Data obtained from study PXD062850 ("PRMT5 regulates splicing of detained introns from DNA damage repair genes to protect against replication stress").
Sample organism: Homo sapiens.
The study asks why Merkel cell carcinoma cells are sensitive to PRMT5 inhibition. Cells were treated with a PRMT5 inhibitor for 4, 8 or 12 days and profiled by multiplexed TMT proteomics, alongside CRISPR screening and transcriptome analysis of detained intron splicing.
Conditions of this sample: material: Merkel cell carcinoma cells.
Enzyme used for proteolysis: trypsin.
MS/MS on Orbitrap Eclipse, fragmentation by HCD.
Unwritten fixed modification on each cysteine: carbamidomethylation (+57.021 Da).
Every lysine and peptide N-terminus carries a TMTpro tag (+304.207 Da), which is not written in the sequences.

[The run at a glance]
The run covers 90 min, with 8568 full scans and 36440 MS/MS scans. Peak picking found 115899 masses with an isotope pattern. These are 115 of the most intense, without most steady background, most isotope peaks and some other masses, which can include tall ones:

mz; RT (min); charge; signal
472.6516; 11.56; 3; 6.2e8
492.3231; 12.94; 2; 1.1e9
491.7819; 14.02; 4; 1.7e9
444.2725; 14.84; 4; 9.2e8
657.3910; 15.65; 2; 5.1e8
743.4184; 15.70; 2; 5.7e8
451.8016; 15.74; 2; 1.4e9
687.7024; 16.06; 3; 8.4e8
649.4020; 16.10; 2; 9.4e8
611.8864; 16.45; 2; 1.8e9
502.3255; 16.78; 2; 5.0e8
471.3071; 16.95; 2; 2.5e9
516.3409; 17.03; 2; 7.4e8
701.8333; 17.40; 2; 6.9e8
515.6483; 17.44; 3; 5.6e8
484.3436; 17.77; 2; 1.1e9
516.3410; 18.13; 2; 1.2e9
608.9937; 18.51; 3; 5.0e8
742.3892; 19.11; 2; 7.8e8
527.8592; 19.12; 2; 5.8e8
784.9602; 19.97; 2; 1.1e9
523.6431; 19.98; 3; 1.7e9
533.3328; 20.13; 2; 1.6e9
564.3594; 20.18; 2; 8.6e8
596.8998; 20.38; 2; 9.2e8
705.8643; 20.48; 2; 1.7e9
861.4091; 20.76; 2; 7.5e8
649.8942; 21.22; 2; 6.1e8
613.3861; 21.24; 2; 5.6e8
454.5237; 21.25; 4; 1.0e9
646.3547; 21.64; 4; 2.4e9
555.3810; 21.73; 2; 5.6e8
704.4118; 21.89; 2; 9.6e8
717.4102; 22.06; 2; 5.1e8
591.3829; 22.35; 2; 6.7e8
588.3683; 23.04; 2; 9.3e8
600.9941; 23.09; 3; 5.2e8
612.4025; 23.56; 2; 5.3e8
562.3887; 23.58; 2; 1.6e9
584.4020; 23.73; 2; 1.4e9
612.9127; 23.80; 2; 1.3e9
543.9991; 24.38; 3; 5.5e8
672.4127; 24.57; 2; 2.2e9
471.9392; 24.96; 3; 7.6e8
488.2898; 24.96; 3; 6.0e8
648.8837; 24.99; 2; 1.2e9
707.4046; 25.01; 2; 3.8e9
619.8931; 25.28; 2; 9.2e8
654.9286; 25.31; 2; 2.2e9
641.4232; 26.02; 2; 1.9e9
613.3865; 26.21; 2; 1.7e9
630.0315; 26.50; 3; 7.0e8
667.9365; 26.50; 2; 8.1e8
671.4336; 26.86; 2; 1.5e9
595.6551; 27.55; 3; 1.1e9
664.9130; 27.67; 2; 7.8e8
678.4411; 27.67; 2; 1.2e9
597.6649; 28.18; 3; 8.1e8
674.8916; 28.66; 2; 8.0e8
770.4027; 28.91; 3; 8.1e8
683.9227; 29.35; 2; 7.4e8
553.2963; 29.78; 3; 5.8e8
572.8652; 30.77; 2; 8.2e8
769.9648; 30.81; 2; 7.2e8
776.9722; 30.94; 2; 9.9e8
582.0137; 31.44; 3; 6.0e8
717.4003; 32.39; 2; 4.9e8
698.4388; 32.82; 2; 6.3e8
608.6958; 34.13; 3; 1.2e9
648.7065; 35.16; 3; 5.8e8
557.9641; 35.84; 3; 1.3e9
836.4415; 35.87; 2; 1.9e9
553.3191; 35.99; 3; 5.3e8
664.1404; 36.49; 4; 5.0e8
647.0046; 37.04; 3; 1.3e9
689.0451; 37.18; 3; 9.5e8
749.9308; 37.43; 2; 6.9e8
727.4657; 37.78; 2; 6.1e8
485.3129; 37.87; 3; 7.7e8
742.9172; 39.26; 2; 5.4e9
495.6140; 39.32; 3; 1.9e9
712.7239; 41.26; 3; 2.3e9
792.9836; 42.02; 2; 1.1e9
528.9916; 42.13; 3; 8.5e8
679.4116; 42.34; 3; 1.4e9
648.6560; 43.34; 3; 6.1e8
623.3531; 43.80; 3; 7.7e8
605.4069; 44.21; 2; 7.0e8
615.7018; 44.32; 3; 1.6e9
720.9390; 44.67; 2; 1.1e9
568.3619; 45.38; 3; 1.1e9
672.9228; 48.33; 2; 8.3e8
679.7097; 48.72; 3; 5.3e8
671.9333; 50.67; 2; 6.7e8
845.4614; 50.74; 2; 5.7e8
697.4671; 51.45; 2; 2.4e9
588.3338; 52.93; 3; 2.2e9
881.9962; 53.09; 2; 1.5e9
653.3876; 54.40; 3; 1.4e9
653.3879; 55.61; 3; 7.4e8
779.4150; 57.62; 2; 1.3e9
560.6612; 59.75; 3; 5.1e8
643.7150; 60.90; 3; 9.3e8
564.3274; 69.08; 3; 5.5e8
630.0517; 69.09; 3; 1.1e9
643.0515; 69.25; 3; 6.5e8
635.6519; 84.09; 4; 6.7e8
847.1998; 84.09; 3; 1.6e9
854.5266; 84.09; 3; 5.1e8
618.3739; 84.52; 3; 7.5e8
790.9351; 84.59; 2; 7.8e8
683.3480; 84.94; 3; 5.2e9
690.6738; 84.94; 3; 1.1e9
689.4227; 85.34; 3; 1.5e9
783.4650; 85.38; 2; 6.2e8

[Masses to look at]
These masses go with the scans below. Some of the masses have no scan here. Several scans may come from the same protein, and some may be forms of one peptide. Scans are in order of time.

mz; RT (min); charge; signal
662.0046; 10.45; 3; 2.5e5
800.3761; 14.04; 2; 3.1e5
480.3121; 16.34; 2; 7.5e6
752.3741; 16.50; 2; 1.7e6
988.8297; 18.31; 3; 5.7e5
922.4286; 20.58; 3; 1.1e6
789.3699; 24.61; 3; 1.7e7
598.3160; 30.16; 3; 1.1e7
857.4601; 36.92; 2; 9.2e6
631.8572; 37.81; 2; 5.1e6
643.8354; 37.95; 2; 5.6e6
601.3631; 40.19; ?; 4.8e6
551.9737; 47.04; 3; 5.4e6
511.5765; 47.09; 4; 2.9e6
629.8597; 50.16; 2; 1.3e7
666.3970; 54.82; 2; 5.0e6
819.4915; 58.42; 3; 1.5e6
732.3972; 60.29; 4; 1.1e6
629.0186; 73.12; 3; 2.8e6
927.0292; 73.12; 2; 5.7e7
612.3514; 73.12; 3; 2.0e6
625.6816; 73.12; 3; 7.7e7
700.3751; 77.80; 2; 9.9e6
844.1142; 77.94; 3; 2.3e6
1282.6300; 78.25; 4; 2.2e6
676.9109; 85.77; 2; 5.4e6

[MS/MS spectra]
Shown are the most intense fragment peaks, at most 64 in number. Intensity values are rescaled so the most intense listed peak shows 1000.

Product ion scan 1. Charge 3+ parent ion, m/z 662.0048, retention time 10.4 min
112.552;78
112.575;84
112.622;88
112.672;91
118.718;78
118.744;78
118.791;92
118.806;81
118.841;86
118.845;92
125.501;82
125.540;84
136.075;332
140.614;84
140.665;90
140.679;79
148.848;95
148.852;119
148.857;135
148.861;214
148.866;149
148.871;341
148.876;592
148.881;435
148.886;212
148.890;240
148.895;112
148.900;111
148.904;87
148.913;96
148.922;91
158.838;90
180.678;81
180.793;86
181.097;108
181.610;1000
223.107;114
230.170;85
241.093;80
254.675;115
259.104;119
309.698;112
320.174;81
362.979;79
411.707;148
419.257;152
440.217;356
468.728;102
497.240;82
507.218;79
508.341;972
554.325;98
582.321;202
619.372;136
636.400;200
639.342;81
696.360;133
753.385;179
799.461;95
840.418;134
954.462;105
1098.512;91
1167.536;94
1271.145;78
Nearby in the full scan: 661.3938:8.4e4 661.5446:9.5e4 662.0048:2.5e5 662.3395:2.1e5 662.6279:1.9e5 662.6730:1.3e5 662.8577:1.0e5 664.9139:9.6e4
Marked peaks: 136.075 -> immonium Y, 254.675 -> y2^2, 259.104 -> internal GGGS, 419.257 -> b2, 508.341 -> y2, 554.325 -> a3, 582.321 -> b3, 619.372 -> y3-NH3, 636.400 -> y3, 639.342 -> b4, 696.360 -> b5, 753.385 -> b6, 799.461 -> y4, 840.418 -> b7, 954.462 -> b9, 1098.512 -> b11, 1167.536 -> b12-H2O
Assignment: GGYGGGSGGGSSYQGK
Confidence: 99%
Protein: Interleukin enhancer-binding factor 3 (ILF3, Q12906)

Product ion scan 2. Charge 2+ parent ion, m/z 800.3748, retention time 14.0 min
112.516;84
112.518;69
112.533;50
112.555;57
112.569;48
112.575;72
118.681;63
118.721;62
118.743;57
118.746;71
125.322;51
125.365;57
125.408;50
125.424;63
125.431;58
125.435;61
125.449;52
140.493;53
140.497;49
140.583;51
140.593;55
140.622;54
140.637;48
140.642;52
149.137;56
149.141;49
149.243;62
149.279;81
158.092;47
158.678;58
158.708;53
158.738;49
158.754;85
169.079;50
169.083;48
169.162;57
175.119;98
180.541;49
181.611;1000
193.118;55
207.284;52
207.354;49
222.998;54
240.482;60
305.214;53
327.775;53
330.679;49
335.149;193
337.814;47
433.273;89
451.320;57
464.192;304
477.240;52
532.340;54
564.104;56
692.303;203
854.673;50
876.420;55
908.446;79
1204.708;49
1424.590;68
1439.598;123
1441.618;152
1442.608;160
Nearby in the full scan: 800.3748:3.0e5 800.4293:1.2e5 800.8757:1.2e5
Marked peaks: 158.092 -> y1-NH3, 175.119 -> y1, 305.214 -> intact tag, 335.149 -> y2, 433.273 -> b1, 464.192 -> y3, 532.340 -> b2, 692.303 -> y5, 908.446 -> b5
Assignment: QVCTDIDECR
Confidence: 99%
Protein: Thrombospondin-4 (THBS4, P35443)

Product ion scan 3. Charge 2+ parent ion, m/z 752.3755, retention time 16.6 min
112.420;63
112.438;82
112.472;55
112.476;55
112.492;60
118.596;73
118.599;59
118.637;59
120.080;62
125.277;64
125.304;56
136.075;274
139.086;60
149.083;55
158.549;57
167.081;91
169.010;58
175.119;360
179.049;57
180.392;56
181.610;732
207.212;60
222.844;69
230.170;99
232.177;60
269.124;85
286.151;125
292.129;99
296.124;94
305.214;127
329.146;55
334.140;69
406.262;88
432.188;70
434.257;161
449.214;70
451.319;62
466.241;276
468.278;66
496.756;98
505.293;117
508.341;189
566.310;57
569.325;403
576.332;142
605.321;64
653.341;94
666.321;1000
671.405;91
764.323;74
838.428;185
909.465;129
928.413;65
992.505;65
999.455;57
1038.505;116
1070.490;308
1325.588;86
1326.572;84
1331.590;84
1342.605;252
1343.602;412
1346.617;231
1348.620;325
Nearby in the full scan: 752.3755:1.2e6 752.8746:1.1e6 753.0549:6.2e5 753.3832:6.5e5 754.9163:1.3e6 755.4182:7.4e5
Marked peaks: 120.080 -> immonium F, 136.075 -> immonium Y, 175.119 -> y1, 286.151 -> y2-NH3, 292.129 -> internal YQ, 305.214 -> intact tag, 334.140 -> internal AFD, 406.262 -> a1, 434.257 -> b1, 449.214 -> y3-NH3, 466.241 -> y3, 505.293 -> b2, 576.332 -> b3, 666.321 -> y5, 764.323 -> y6-NH3, 838.428 -> b5, 909.465 -> b6, 928.413 -> y7, 999.455 -> y8, 1038.505 -> b7, 1070.490 -> y9
Assignment: EAAFDAEYQR
Confidence: 99%
Protein: EP300-interacting inhibitor of differentiation 2 (EID2, Q8N6I1)

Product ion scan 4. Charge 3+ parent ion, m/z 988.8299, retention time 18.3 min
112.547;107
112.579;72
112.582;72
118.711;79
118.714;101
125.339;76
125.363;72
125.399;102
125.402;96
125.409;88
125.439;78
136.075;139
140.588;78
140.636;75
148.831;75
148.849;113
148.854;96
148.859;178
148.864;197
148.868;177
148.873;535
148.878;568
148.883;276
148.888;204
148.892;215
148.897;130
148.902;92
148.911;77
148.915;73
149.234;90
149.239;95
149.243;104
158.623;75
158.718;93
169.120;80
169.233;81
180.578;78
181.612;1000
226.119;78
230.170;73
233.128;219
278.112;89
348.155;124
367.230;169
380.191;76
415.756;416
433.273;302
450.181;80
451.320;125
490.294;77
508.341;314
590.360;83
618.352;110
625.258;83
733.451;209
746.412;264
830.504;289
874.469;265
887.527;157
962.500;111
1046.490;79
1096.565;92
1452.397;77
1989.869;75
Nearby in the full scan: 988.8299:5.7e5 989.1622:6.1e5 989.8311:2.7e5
Marked peaks: 136.075 -> immonium Y, 348.155 -> internal SPY, 367.230 -> y4^2, 380.191 -> internal GPPQ, 415.756 -> y5^2, 433.273 -> b1, 451.320 -> y1, 490.294 -> b2, 508.341 -> y2, 590.360 -> a3, 618.352 -> b3, 625.258 -> internal PYSNY, 733.451 -> y4, 746.412 -> b4, 830.504 -> y5, 874.469 -> b5, 887.527 -> y6
Assignment: QGQQQSYNQSPYSNYGPPQGK
Confidence: 99%
Protein: Interleukin enhancer-binding factor 3 (ILF3, Q12906)

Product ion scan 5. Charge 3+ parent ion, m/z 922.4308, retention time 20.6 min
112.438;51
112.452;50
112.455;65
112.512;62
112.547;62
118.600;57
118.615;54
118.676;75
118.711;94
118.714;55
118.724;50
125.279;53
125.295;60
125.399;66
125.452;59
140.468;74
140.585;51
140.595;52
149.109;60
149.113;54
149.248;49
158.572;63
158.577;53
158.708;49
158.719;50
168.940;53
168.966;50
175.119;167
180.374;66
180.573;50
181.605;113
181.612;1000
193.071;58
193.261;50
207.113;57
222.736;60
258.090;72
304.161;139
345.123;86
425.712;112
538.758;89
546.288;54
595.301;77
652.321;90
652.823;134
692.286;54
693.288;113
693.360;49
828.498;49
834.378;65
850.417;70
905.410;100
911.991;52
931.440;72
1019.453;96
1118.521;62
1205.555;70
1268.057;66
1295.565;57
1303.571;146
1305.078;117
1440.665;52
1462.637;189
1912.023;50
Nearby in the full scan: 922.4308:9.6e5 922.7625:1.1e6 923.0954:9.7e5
Marked peaks: 175.119 -> y1, 304.161 -> y2, 345.123 -> internal PCS, 425.712 -> b4^2, 538.758 -> b6^2, 546.288 -> y4, 595.301 -> b7^2, 652.321 -> b8^2, 652.823 -> b8^2 isotope, 834.378 -> y6, 850.417 -> b4, 905.410 -> y7, 1019.453 -> y8, 1118.521 -> y9, 1205.555 -> y10, 1462.637 -> y12
Assignment: NCRN[+0.9840]PELNPCSVNAQCIEER
Confidence: 55%
Alternative assignments: N[+0.9840]CRNPELNPCSVNAQCIEER - 45%
Same sequence; the site is what is uncertain.
Protein: Thrombospondin-4 (THBS4, P35443)

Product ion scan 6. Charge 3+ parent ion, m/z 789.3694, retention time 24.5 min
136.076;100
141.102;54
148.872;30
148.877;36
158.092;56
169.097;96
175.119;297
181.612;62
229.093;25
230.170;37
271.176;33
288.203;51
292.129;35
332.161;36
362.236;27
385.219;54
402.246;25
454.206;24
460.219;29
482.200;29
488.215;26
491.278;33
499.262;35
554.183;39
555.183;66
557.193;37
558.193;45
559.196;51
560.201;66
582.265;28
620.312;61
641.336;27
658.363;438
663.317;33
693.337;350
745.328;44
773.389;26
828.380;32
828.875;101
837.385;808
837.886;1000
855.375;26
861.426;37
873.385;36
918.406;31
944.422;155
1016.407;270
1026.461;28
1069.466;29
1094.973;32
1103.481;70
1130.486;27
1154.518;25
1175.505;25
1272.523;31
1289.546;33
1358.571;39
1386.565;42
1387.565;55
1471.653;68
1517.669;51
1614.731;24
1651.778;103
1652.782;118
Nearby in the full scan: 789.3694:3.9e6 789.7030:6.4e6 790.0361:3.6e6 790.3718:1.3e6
Marked peaks: 136.076 -> immonium Y, 141.102 -> internal PA-CO, 158.092 -> y1-NH3, 169.097 -> internal PA, 175.119 -> y1, 229.093 -> internal NN, 271.176 -> y2-NH3, 288.203 -> y2, 292.129 -> internal YQ, 332.161 -> internal PAY, 362.236 -> b1, 385.219 -> y3-NH3, 402.246 -> y3, 460.219 -> internal PAYQ, 491.278 -> b2, 499.262 -> y4-NH3, 557.193 -> internal QYQD[+21.9819], 641.336 -> y6-NH3, 658.363 -> y6, 693.337 -> b4, 828.380 -> y14-H2O^2, 828.875 -> y14-NH3^2, 837.385 -> y14^2, 837.886 -> y14^2 isotope, 861.426 -> b6, 1069.466 -> y9-NH3
Assignment: GESDPAYQQYQDAANNLR, carrying a sodium ion in place of a proton (+21.982 Da) at an undetermined site
Confidence: 40%
Alternative assignments: something unlisted - 60%
Protein: Protein disulfide-isomerase A4 (PDIA4, P13667), if the peptide is right

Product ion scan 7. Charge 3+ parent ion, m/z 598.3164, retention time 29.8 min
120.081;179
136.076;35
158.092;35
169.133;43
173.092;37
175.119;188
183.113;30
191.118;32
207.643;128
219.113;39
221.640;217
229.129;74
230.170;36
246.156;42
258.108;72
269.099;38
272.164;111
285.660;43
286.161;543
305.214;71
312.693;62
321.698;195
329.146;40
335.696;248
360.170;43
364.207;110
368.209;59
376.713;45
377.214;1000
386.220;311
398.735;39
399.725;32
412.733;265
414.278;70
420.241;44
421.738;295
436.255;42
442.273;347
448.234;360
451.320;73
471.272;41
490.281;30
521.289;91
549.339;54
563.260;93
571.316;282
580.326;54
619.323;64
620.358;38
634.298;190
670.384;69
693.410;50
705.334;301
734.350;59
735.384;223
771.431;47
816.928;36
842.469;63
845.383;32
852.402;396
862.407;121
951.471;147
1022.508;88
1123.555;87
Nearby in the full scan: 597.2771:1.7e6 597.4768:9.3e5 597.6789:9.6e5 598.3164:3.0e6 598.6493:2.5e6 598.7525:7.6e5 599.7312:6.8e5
Marked peaks: 120.081 -> immonium F, 158.092 -> y1-NH3, 173.092 -> internal TA, 175.119 -> y1, 191.118 -> internal FA-CO, 219.113 -> internal FA, 221.640 -> b1^2, 229.129 -> y2-NH3, 246.156 -> y2, 258.108 -> internal AAD, 286.161 -> b2^2, 305.214 -> intact tag, 329.146 -> internal AADA, 335.696 -> b3^2, 360.170 -> y3-NH3, 377.214 -> b4-H2O^2, 386.220 -> b4^2, 412.733 -> b5-H2O^2, 414.278 -> a1, 421.738 -> b5^2, 442.273 -> b1, 448.234 -> y4, 471.272 -> b6^2, 563.260 -> y5, 571.316 -> b2, 580.326 -> b8^2, 634.298 -> y6, 670.384 -> b3, 705.334 -> y7, 771.431 -> b4, 842.469 -> b5, 852.402 -> y8, 951.471 -> y9, 1022.508 -> y10, 1123.555 -> y11
Assignment: HEVTAVFAADAMAR
Confidence: 99%
Protein: 2-hydroxyacyl-CoA lyase 2 (ILVBL, A1L0T0)

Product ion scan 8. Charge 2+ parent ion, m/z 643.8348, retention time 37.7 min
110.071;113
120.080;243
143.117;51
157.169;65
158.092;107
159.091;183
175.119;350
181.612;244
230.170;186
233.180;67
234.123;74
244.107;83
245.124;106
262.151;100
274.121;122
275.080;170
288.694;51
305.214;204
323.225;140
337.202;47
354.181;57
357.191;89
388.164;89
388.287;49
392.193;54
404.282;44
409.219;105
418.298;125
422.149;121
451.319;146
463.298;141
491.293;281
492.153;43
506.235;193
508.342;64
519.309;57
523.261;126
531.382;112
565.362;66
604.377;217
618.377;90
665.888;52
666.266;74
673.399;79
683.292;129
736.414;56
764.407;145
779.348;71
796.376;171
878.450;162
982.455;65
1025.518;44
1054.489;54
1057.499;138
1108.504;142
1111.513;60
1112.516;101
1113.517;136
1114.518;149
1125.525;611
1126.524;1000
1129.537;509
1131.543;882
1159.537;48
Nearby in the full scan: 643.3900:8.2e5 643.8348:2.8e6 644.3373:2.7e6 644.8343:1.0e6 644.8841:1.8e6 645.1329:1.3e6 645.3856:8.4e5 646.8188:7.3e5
Marked peaks: 120.080 -> immonium F, 158.092 -> y1-NH3, 159.091 -> immonium W, 175.119 -> y1, 245.124 -> y2-NH3, 262.151 -> y2, 305.214 -> intact tag, 388.164 -> internal LCN, 392.193 -> y3-NH3, 409.219 -> y3, 422.149 -> internal CNF, 463.298 -> a1, 491.293 -> b1, 506.235 -> y4-NH3, 523.261 -> y4, 604.377 -> b2, 666.266 -> y5-NH3, 683.292 -> y5, 736.414 -> a3, 764.407 -> b3, 779.348 -> y6-NH3, 796.376 -> y6, 878.450 -> b4, 1025.518 -> b5
Assignment: WLCNFSR
Confidence: 99%
Protein: Microtubule cross-linking factor 2 (MTCL2, O94964)

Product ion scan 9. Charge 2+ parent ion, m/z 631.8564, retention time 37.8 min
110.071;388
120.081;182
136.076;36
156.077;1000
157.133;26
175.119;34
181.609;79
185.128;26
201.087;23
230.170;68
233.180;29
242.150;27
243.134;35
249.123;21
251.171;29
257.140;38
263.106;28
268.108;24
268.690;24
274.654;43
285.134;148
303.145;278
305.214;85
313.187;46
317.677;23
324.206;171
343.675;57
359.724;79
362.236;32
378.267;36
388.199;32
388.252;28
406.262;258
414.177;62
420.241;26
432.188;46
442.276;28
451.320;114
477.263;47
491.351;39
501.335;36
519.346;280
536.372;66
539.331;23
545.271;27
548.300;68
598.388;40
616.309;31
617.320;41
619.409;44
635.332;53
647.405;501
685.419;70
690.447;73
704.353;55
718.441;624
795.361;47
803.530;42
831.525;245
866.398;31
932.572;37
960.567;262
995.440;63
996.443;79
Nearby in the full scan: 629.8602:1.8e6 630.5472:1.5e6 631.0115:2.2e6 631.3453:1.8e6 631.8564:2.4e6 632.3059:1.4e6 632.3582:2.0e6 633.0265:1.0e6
Marked peaks: 110.071 -> immonium H, 120.081 -> immonium F, 156.077 -> y1, 157.133 -> internal AL-CO, 185.128 -> internal AL, 242.150 -> internal LQ, 243.134 -> internal LE, 285.134 -> y2-H2O, 303.145 -> y2, 305.214 -> intact tag, 313.187 -> internal LQA, 378.267 -> a1, 406.262 -> b1, 414.177 -> y3-H2O, 432.188 -> y3, 491.351 -> a2, 501.335 -> b2-H2O, 519.346 -> b2, 545.271 -> y4, 616.309 -> y5, 619.409 -> a3, 647.405 -> b3, 690.447 -> a4, 718.441 -> b4, 803.530 -> a5, 831.525 -> b5, 932.572 -> a6, 960.567 -> b6
Assignment: TLQALEFH
Confidence: 99%
Protein: Galectin-3-binding protein (LGALS3BP, Q08380)

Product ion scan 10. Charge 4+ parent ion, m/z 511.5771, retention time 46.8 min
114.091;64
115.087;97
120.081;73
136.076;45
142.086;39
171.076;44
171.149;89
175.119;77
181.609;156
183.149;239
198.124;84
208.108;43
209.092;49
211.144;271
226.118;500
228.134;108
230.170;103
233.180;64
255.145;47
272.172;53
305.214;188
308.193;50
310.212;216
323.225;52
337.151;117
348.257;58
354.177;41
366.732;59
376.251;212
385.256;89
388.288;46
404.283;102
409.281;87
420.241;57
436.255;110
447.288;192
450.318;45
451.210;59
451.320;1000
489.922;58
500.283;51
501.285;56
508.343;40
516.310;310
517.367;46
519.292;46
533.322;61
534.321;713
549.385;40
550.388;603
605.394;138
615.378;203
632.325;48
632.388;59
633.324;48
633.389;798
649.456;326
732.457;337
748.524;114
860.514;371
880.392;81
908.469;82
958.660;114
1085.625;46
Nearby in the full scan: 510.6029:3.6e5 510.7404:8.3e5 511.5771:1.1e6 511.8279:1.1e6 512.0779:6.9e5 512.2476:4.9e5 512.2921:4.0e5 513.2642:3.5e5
Marked peaks: 183.149 -> internal PL-CO, 198.124 -> internal QP-CO, 211.144 -> internal PL, 226.118 -> internal QP, 228.134 -> internal VQ, 305.214 -> intact tag, 310.212 -> internal PLV, 348.257 -> a1, 354.177 -> internal QPQ, 376.251 -> b1, 409.281 -> internal PLVV, 436.255 -> internal PQPL, 447.288 -> b2, 451.320 -> y1, 516.310 -> b3-H2O, 534.321 -> b3, 550.388 -> y2, 605.394 -> a4, 615.378 -> b4-H2O, 633.389 -> b4, 649.456 -> y3, 732.457 -> b5, 748.524 -> y4, 860.514 -> b6, 958.660 -> y6, 1085.625 -> b8
Assignment: AASVVQPQPLVVVK
Confidence: 99%
Protein: Bromodomain-containing protein 4 (BRD4, O60885)

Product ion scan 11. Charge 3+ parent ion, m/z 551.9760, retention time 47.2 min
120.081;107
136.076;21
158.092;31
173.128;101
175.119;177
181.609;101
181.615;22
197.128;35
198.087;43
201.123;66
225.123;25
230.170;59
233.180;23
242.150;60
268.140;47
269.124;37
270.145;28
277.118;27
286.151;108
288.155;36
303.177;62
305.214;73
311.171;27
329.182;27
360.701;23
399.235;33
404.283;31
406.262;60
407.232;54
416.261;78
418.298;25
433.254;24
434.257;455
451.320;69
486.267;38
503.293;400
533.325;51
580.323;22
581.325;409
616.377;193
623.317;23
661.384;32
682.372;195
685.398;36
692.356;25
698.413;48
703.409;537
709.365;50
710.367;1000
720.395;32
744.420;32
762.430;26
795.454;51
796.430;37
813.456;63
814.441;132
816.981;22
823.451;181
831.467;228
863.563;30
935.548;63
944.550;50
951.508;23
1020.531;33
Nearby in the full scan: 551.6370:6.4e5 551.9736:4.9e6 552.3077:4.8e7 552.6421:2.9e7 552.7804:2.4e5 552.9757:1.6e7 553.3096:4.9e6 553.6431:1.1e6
Marked peaks: 120.081 -> immonium F, 158.092 -> y1-NH3, 173.128 -> internal SL-CO, 175.119 -> y1, 201.123 -> internal SL, 242.150 -> internal LQ, 270.145 -> internal SLS-H2O, 277.118 -> internal FE, 286.151 -> y2-NH3, 288.155 -> internal SLS, 303.177 -> y2, 305.214 -> intact tag, 311.171 -> internal LQS-H2O, 329.182 -> internal LQS, 399.235 -> y3-NH3, 406.262 -> a1, 407.232 -> y7-H2O^2, 416.261 -> y3, 434.257 -> b1, 486.267 -> y4-NH3, 503.293 -> y4, 581.325 -> b2, 616.377 -> y5, 682.372 -> a3, 685.398 -> y6-H2O, 692.356 -> b3-H2O, 703.409 -> y6, 710.367 -> b3, 795.454 -> a4, 813.456 -> y7-H2O, 814.441 -> y7-NH3, 823.451 -> b4, 831.467 -> y7, 944.550 -> y8, 951.508 -> b5, 1020.531 -> b6-H2O
Assignment: EFELQSLSLQR
Confidence: 99%
Protein: Microtubule cross-linking factor 2 (MTCL2, O94964)

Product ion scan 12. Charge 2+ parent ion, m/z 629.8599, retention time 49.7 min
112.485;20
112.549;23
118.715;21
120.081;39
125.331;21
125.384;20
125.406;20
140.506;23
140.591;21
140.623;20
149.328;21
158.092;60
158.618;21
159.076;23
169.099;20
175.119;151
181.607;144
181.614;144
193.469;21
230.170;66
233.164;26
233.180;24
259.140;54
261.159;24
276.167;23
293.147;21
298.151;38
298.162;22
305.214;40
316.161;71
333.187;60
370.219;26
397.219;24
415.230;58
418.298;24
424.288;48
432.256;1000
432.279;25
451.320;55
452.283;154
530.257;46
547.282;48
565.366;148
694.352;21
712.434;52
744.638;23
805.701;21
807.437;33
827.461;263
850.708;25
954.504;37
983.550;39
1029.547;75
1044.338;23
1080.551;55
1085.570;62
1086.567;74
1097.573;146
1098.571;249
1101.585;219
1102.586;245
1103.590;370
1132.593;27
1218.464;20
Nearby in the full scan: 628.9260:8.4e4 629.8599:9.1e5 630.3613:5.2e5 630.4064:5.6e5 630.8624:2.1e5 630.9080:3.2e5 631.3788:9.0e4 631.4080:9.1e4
Marked peaks: 120.081 -> immonium F, 158.092 -> y1-NH3, 159.076 -> internal GT, 175.119 -> y1, 233.164 -> internal IF-CO, 259.140 -> y2-NH3, 261.159 -> internal IF, 276.167 -> y2, 305.214 -> intact tag, 316.161 -> y3-NH3, 333.187 -> y3, 415.230 -> y4-NH3, 424.288 -> a1, 432.256 -> y4, 452.283 -> b1, 530.257 -> y5-NH3, 547.282 -> y5, 565.366 -> b2, 694.352 -> y6, 712.434 -> b3, 807.437 -> y7, 827.461 -> b4, 983.550 -> b6
Assignment: FIFDVGTR
Confidence: 99%
Protein: Cyclin-K (CCNK, O75909)

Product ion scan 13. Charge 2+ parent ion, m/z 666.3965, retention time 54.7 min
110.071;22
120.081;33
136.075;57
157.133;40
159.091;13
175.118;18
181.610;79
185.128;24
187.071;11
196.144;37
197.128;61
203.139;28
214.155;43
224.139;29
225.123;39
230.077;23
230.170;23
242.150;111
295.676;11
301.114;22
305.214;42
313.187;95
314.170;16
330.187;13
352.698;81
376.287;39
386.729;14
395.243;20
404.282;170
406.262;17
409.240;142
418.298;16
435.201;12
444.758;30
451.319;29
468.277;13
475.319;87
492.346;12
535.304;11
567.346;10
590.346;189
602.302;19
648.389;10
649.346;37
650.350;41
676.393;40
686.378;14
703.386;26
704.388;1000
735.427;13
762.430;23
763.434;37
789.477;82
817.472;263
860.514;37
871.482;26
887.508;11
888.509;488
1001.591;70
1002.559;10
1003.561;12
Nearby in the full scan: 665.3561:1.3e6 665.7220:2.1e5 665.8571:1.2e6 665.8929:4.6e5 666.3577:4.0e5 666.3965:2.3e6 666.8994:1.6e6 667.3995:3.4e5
Marked peaks: 185.128 -> y2-H2O, 187.071 -> internal AD, 203.139 -> y2, 214.155 -> internal IQ-CO, 230.077 -> internal DN, 242.150 -> internal IQ, 301.114 -> internal ADN, 305.214 -> intact tag, 313.187 -> y3-H2O, 314.170 -> y3-NH3, 376.287 -> a1, 404.282 -> b1, 475.319 -> b2, 590.346 -> b3, 676.393 -> a4, 686.378 -> b4-H2O, 704.388 -> b4, 789.477 -> a5, 817.472 -> b5, 860.514 -> a6, 871.482 -> b6-NH3, 888.509 -> b6, 1001.591 -> b7
Assignment: VADNLAIQLA
Confidence: 99%
Protein: Interleukin enhancer-binding factor 3 (ILF3, Q12906)

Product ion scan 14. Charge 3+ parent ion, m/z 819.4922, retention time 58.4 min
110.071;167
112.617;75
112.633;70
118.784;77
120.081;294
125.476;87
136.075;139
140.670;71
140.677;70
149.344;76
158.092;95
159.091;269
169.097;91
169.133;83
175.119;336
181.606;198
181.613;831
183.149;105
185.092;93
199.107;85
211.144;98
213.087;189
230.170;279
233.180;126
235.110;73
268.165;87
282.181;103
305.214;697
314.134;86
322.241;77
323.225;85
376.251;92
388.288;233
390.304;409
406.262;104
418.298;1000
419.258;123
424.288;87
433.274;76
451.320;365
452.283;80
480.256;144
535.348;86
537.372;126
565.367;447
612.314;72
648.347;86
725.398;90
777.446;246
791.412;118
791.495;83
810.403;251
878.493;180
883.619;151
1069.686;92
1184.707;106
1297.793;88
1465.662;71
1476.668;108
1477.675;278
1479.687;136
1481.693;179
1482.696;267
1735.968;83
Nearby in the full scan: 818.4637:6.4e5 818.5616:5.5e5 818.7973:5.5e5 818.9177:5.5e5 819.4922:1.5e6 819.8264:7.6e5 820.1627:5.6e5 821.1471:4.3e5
Marked peaks: 120.081 -> immonium F, 282.181 -> internal PLA, 305.214 -> intact tag, 314.134 -> internal PDT, 390.304 -> a1, 418.298 -> b1, 451.320 -> y1, 535.348 -> y4^2, 537.372 -> a2, 565.367 -> b2, 777.446 -> b4, 878.493 -> b5, 883.619 -> y2, 1069.686 -> y4, 1184.707 -> y5, 1297.793 -> y6
Assignment: LFPDTPLALDAN[+0.9840]KK
Confidence: 95%
Protein: Interleukin enhancer-binding factor 3 (ILF3, Q12906)

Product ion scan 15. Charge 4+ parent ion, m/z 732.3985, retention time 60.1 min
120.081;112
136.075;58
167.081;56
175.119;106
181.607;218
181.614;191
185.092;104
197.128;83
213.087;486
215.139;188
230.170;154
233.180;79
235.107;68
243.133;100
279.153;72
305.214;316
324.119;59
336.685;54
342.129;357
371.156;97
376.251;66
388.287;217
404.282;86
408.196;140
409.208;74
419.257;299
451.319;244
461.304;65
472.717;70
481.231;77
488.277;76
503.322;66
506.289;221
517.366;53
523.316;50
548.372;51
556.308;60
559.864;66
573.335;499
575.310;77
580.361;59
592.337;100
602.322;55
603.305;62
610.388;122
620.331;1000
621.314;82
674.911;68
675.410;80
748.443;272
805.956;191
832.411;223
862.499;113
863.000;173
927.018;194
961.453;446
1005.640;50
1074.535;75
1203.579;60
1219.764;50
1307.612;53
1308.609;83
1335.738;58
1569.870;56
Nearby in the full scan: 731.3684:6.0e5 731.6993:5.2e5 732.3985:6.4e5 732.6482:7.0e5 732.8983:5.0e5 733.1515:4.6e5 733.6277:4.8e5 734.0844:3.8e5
Marked peaks: 120.081 -> immonium F, 167.081 -> internal PS-H2O, 175.119 -> y1, 185.092 -> internal PS, 197.128 -> internal TL-H2O, 213.087 -> internal PD, 215.139 -> internal TL, 243.133 -> internal EI, 305.214 -> intact tag, 324.119 -> internal PDE-H2O, 342.129 -> internal PDE, 419.257 -> b1, 488.277 -> b2-H2O, 503.322 -> y6^2, 506.289 -> b2, 556.308 -> y5-NH3, 559.864 -> y7^2, 573.335 -> y5, 592.337 -> a3, 602.322 -> b3-H2O, 603.305 -> b3-NH3, 610.388 -> y8^2, 620.331 -> b3, 674.911 -> y9^2, 675.410 -> y9^2 isotope, 748.443 -> y10^2, 805.956 -> y11^2, 832.411 -> b5, 862.499 -> y12^2, 863.000 -> y12^2 isotope, 927.018 -> y13^2, 961.453 -> b6, 1005.640 -> y6, 1074.535 -> b7, 1203.579 -> b8, 1219.764 -> y8
Assignment: NSNPDEIEIDFETLKPSTLR
Confidence: 99%
Protein: Bromodomain-containing protein 4 (BRD4, O60885)

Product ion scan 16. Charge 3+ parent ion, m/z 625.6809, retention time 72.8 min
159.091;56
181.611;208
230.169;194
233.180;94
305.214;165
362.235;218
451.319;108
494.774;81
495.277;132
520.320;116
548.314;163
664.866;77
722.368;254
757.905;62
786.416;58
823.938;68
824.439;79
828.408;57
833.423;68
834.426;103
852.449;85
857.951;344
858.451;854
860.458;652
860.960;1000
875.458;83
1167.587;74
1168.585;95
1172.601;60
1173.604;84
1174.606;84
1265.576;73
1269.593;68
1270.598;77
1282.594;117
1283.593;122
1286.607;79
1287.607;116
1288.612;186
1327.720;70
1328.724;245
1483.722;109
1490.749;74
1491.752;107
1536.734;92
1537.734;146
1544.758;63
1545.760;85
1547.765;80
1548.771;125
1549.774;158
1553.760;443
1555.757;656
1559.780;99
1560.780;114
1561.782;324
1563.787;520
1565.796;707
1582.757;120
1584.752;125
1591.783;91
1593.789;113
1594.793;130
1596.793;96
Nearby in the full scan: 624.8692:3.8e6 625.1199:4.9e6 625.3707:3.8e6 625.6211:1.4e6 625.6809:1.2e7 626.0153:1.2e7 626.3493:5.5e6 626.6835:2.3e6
Marked peaks: 159.091 -> immonium W, 305.214 -> intact tag, 362.235 -> b1, 451.319 -> y1, 494.774 -> y5^2, 520.320 -> a2, 548.314 -> b2, 875.458 -> y4, 1327.720 -> y8
Assignment: GWPLELLCEK and a sodium ion in place of a proton (+21.982 Da), position not fixed by the fragments
Confidence: 20%
Alternative assignments: GWPLELICEK, carrying a sodium ion in place of a proton (+21.982 Da) at an undetermined site - 10%; something unlisted - 70%
The sequence fits with Ile and with Leu.
Protein: Interleukin enhancer-binding factor 3 (ILF3, Q12906) (or a close relative), if the peptide is right

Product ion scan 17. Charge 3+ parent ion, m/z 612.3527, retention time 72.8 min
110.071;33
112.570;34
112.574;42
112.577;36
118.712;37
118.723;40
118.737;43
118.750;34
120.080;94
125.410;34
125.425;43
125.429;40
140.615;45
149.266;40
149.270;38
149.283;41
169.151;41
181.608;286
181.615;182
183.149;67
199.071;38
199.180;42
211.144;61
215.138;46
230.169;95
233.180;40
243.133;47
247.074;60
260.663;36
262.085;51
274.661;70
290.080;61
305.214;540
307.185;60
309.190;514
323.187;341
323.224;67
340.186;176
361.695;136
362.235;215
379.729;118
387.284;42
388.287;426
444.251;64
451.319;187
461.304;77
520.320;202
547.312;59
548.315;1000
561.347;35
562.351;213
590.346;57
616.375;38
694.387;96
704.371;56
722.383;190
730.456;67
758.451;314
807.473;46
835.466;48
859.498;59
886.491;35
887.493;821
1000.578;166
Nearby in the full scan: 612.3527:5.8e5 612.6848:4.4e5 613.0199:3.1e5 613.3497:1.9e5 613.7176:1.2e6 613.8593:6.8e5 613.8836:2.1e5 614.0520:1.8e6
Marked peaks: 183.149 -> internal PL-CO, 211.144 -> internal PL, 215.138 -> internal LE-CO, 243.133 -> internal LE, 305.214 -> intact tag, 340.186 -> internal PLE, 361.695 -> y3^2, 362.235 -> b1, 451.319 -> y1, 520.320 -> a2, 548.315 -> b2, 562.351 -> y2, 704.371 -> y3-H2O, 722.383 -> y3, 730.456 -> a4, 758.451 -> b4, 835.466 -> y4, 859.498 -> a5, 887.493 -> b5, 1000.578 -> b6
Assignment: GWPLELLCE[-18.0106]K
Confidence: 60%
Alternative assignments: GWPLELICE[-18.0106]K - 30%
The sequence fits with Ile and with Leu.
Protein: Interleukin enhancer-binding factor 3 (ILF3, Q12906) (or a close relative)

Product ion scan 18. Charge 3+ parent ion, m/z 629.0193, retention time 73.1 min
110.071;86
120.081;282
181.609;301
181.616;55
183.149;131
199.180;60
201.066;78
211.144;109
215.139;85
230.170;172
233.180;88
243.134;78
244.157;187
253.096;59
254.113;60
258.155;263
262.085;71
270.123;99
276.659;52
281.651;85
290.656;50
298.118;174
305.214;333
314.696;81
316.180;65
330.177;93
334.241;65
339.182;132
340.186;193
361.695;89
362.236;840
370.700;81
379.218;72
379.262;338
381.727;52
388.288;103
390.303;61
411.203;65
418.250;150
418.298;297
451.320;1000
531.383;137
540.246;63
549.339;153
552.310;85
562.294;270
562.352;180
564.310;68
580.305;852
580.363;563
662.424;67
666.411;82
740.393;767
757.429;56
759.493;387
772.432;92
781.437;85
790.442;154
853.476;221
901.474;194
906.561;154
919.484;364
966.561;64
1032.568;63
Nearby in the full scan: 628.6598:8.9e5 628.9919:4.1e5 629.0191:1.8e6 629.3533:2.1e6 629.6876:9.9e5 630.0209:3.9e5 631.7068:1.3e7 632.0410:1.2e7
Marked peaks: 183.149 -> internal PL-CO, 211.144 -> internal PL, 215.139 -> internal LE-CO, 243.134 -> internal LE, 305.214 -> intact tag, 334.241 -> a1, 340.186 -> internal PLE, 361.695 -> y3-H2O^2, 362.236 -> b1, 370.700 -> y3^2, 451.320 -> y1, 552.310 -> a2, 562.294 -> b2-H2O, 562.352 -> y2-H2O, 580.305 -> b2, 580.363 -> y2, 740.393 -> y3, 772.432 -> b4-H2O, 790.442 -> b4, 853.476 -> y4, 901.474 -> b5-H2O, 919.484 -> b5, 966.561 -> y5, 1032.568 -> b6
Assignment: GW[+31.9898]PLELLCEK
Confidence: 60%
Alternative assignments: GW[+31.9898]PLELICEK - 30%
The sequence fits with Ile and with Leu.
Protein: Interleukin enhancer-binding factor 3 (ILF3, Q12906) (or a close relative)

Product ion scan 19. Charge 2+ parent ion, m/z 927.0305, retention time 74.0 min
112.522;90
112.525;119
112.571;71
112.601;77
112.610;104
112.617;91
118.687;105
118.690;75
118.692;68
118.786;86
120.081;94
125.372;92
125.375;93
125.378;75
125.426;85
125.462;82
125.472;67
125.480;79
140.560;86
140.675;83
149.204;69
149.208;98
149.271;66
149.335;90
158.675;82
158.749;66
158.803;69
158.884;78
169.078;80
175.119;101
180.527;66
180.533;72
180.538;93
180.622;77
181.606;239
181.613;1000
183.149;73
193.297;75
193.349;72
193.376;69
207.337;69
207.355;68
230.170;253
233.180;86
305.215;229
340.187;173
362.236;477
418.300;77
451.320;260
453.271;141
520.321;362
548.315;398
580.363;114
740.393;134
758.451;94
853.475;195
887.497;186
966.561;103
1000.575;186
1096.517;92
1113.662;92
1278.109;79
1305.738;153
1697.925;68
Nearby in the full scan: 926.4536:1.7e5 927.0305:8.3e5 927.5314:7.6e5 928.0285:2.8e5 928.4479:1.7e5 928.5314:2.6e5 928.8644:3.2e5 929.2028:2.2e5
Marked peaks: 305.215 -> intact tag, 340.187 -> internal PLE, 362.236 -> b1, 451.320 -> y1, 453.271 -> internal PLEL, 520.321 -> a2, 548.315 -> b2, 580.363 -> y2, 740.393 -> y3, 758.451 -> b4, 853.475 -> y4, 887.497 -> b5, 966.561 -> y5, 1000.575 -> b6, 1113.662 -> b7, 1305.738 -> y8
Assignment: GWPLELLCEK
Confidence: 65%
Alternative assignments: GWPLELICEK - 35%
The sequence fits with Ile and with Leu.
Protein: Interleukin enhancer-binding factor 3 (ILF3, Q12906) (or a close relative)

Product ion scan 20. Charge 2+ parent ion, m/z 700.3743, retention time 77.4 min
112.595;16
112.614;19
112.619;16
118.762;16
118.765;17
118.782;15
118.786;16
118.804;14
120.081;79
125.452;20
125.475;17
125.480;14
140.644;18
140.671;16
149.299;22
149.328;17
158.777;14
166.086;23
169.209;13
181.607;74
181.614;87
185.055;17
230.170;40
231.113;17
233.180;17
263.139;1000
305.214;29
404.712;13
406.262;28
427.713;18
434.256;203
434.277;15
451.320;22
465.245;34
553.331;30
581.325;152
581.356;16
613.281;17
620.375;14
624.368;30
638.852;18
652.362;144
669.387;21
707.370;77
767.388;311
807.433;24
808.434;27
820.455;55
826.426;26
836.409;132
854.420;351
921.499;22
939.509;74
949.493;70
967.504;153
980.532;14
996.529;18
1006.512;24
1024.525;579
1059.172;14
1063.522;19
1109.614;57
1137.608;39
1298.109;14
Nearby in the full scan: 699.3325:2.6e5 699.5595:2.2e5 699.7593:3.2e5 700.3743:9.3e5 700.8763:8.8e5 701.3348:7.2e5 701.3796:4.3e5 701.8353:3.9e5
Marked peaks: 120.081 -> immonium F, 166.086 -> y1, 263.139 -> y2, 305.214 -> intact tag, 406.262 -> a1, 434.256 -> b1, 553.331 -> a2, 581.325 -> b2, 624.368 -> a3, 652.362 -> b3, 767.388 -> b4, 826.426 -> a5, 836.409 -> b5-H2O, 854.420 -> b5, 939.509 -> a6, 949.493 -> b6-H2O, 967.504 -> b6, 996.529 -> a7, 1006.512 -> b7-H2O, 1024.525 -> b7, 1109.614 -> a8, 1137.608 -> b8
Assignment: EFADSLGIPF
Confidence: 99%
Protein: Ras-related protein Rab-1A (RAB1A, P62820) (or a close relative)

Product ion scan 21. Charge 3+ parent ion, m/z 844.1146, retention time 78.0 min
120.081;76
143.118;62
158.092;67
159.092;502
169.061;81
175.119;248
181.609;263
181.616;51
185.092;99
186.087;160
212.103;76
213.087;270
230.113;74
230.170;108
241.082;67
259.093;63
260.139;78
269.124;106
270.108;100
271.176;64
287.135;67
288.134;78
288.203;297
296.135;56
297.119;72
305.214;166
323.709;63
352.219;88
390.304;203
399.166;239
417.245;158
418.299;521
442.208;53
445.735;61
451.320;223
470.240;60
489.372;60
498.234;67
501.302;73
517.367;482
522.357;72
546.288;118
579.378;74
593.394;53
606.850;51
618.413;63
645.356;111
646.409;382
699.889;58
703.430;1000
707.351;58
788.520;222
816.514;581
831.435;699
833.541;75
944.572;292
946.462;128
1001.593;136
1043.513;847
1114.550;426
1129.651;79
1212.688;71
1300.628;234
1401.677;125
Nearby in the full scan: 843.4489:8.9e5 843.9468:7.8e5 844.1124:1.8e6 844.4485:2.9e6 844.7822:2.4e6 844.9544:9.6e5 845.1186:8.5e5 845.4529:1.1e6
Marked peaks: 158.092 -> y1-NH3, 159.092 -> immonium W, 175.119 -> y1, 185.092 -> internal PD-CO, 186.087 -> internal QG, 212.103 -> internal QT-H2O, 213.087 -> internal PD, 230.113 -> internal QT, 241.082 -> internal EE-H2O, 259.093 -> internal EE, 260.139 -> internal TW-CO, 269.124 -> internal GQT-H2O, 271.176 -> y2-NH3, 287.135 -> internal GQT, 288.134 -> internal TW, 288.203 -> y2, 305.214 -> intact tag, 390.304 -> a1, 399.166 -> internal PDW, 417.245 -> y3, 418.299 -> b1, 489.372 -> a2, 498.234 -> internal PDWV, 517.367 -> b2, 546.288 -> y4, 618.413 -> a3, 645.356 -> y5, 646.409 -> b3, 703.430 -> b4, 788.520 -> a5, 816.514 -> b5, 831.435 -> y6, 944.572 -> b6, 946.462 -> y7, 1001.593 -> b7, 1043.513 -> y8, 1114.550 -> y9, 1129.651 -> b8, 1212.688 -> b9-H2O, 1300.628 -> y10, 1401.677 -> y11
Assignment: LVEGLQGQTWAPDWVEELR
Confidence: 99%
Protein: 2-hydroxyacyl-CoA lyase 2 (ILVBL, A1L0T0)

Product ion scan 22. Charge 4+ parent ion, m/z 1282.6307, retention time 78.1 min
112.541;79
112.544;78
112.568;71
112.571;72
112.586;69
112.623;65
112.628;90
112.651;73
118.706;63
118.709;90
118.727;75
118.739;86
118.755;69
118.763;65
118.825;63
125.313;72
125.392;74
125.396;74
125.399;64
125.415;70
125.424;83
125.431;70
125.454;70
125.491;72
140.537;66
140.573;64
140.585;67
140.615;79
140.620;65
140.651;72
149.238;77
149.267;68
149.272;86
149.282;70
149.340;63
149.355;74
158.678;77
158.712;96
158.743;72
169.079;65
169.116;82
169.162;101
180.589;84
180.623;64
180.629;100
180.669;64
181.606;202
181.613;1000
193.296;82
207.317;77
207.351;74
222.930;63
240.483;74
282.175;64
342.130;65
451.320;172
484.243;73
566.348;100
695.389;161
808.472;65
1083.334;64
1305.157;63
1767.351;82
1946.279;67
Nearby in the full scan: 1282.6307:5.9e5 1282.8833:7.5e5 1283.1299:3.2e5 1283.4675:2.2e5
Marked peaks: nothing assigned
Assignment: none found

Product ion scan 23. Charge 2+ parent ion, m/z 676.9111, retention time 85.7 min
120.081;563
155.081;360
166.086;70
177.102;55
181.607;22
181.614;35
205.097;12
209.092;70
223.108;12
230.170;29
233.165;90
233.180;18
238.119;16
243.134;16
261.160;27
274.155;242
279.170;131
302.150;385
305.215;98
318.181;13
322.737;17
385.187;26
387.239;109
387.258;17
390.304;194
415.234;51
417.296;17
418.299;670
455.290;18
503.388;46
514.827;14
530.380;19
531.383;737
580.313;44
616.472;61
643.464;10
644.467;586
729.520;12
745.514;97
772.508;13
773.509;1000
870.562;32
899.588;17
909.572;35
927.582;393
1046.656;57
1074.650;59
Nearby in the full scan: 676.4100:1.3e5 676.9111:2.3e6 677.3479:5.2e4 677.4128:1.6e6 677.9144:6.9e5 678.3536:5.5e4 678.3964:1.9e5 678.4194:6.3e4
Marked peaks: 120.081 -> immonium F, 155.081 -> internal PG, 166.086 -> y1, 177.102 -> internal GF-CO, 205.097 -> internal GF, 243.134 -> internal IE, 261.160 -> y2-H2O, 279.170 -> y2, 302.150 -> internal PGF, 305.215 -> intact tag, 318.181 -> internal GFL, 390.304 -> a1, 415.234 -> internal PGFL, 418.299 -> b1, 503.388 -> a2, 531.383 -> b2, 580.313 -> y5, 616.472 -> a3, 644.467 -> b3, 745.514 -> a4, 773.509 -> b4, 870.562 -> b5, 899.588 -> a6, 909.572 -> b6-H2O, 927.582 -> b6, 1046.656 -> a7, 1074.650 -> b7
Assignment: IIIEPGFLF
Confidence: 99%
Protein: Microtubule cross-linking factor 2 (MTCL2, O94964)

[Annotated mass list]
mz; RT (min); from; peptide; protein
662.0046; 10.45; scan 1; GGYGGGSGGGSSYQGK; ILF3
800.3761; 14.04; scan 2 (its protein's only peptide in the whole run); QVCTDIDECR; THBS4 (rests on one peptide)
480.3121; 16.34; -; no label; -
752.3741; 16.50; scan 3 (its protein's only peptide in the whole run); EAAFDAEYQR; EID2 (rests on one peptide)
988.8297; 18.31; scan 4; QGQQQSYNQSPYSNYGPPQGK; ILF3
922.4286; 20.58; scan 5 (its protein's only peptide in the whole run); NCRN[+0.9840]PELNPCSVNAQCIEER (site uncertain); THBS4 (rests on one peptide)
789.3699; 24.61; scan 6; GESDPAYQQYQDAANNLR with a sodium ion in place of a proton (+21.982 Da); the site is not settled (only a guess); PDIA4, if the peptide is right
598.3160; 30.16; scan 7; HEVTAVFAADAMAR; ILVBL
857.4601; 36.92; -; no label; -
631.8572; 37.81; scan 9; TLQALEFH; LGALS3BP
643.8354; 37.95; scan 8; WLCNFSR; MTCL2
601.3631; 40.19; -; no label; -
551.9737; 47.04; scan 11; EFELQSLSLQR; MTCL2
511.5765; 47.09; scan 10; AASVVQPQPLVVVK; BRD4
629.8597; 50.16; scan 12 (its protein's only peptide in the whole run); FIFDVGTR; CCNK (rests on one peptide)
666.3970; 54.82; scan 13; VADNLAIQLA; ILF3
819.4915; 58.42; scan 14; LFPDTPLALDAN[+0.9840]KK; ILF3
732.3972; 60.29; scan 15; NSNPDEIEIDFETLKPSTLR; BRD4
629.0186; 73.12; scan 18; GW[+31.9898]PLELLCEK (I or L uncertain); ILF3 (or a close relative)
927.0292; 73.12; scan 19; GWPLELLCEK (I or L uncertain); ILF3 (or a close relative)
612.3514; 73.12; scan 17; GWPLELLCE[-18.0106]K (I or L uncertain); ILF3 (or a close relative)
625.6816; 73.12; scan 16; GWPLELLCEK with a sodium ion in place of a proton (+21.982 Da) (unlocalised) (only a guess); ILF3 (or a close relative), if the peptide is right
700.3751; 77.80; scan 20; EFADSLGIPF; RAB1A (or a close relative)
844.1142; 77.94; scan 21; LVEGLQGQTWAPDWVEELR; ILVBL
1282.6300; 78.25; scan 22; no label; -
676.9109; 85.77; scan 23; IIIEPGFLF; MTCL2

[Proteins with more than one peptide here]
- Scans 1, 4, 13, 14, 17, 18 and 19: 5 peptides of Interleukin enhancer-binding factor 3 (ILF3, Q12906). These scans cover residues 128-137, 248-257, 588-601, 753-773 and 834-849 of its 894 residues. 1 of the peptides could also come from a close relative. Scan 16 may belong here too.
- Scans 2 and 5: 2 peptides of Thrombospondin-4 (THBS4, P35443). These scans cover residues 375-384 and 423-442 of its 961 residues.
- Scans 7 and 21: 2 peptides of 2-hydroxyacyl-CoA lyase 2 (ILVBL, A1L0T0). These scans cover residues 97-110 and 405-423 of its 632 residues.
- Scans 8, 11 and 23: 3 peptides of Microtubule cross-linking factor 2 (MTCL2, O94964). These scans cover residues 874-884, 1274-1282 and 1304-1310 of its 1661 residues.
- Scans 10 and 15: 2 peptides of Bromodomain-containing protein 4 (BRD4, O60885). These scans cover residues 646-665 and 1098-1111 of its 1362 residues.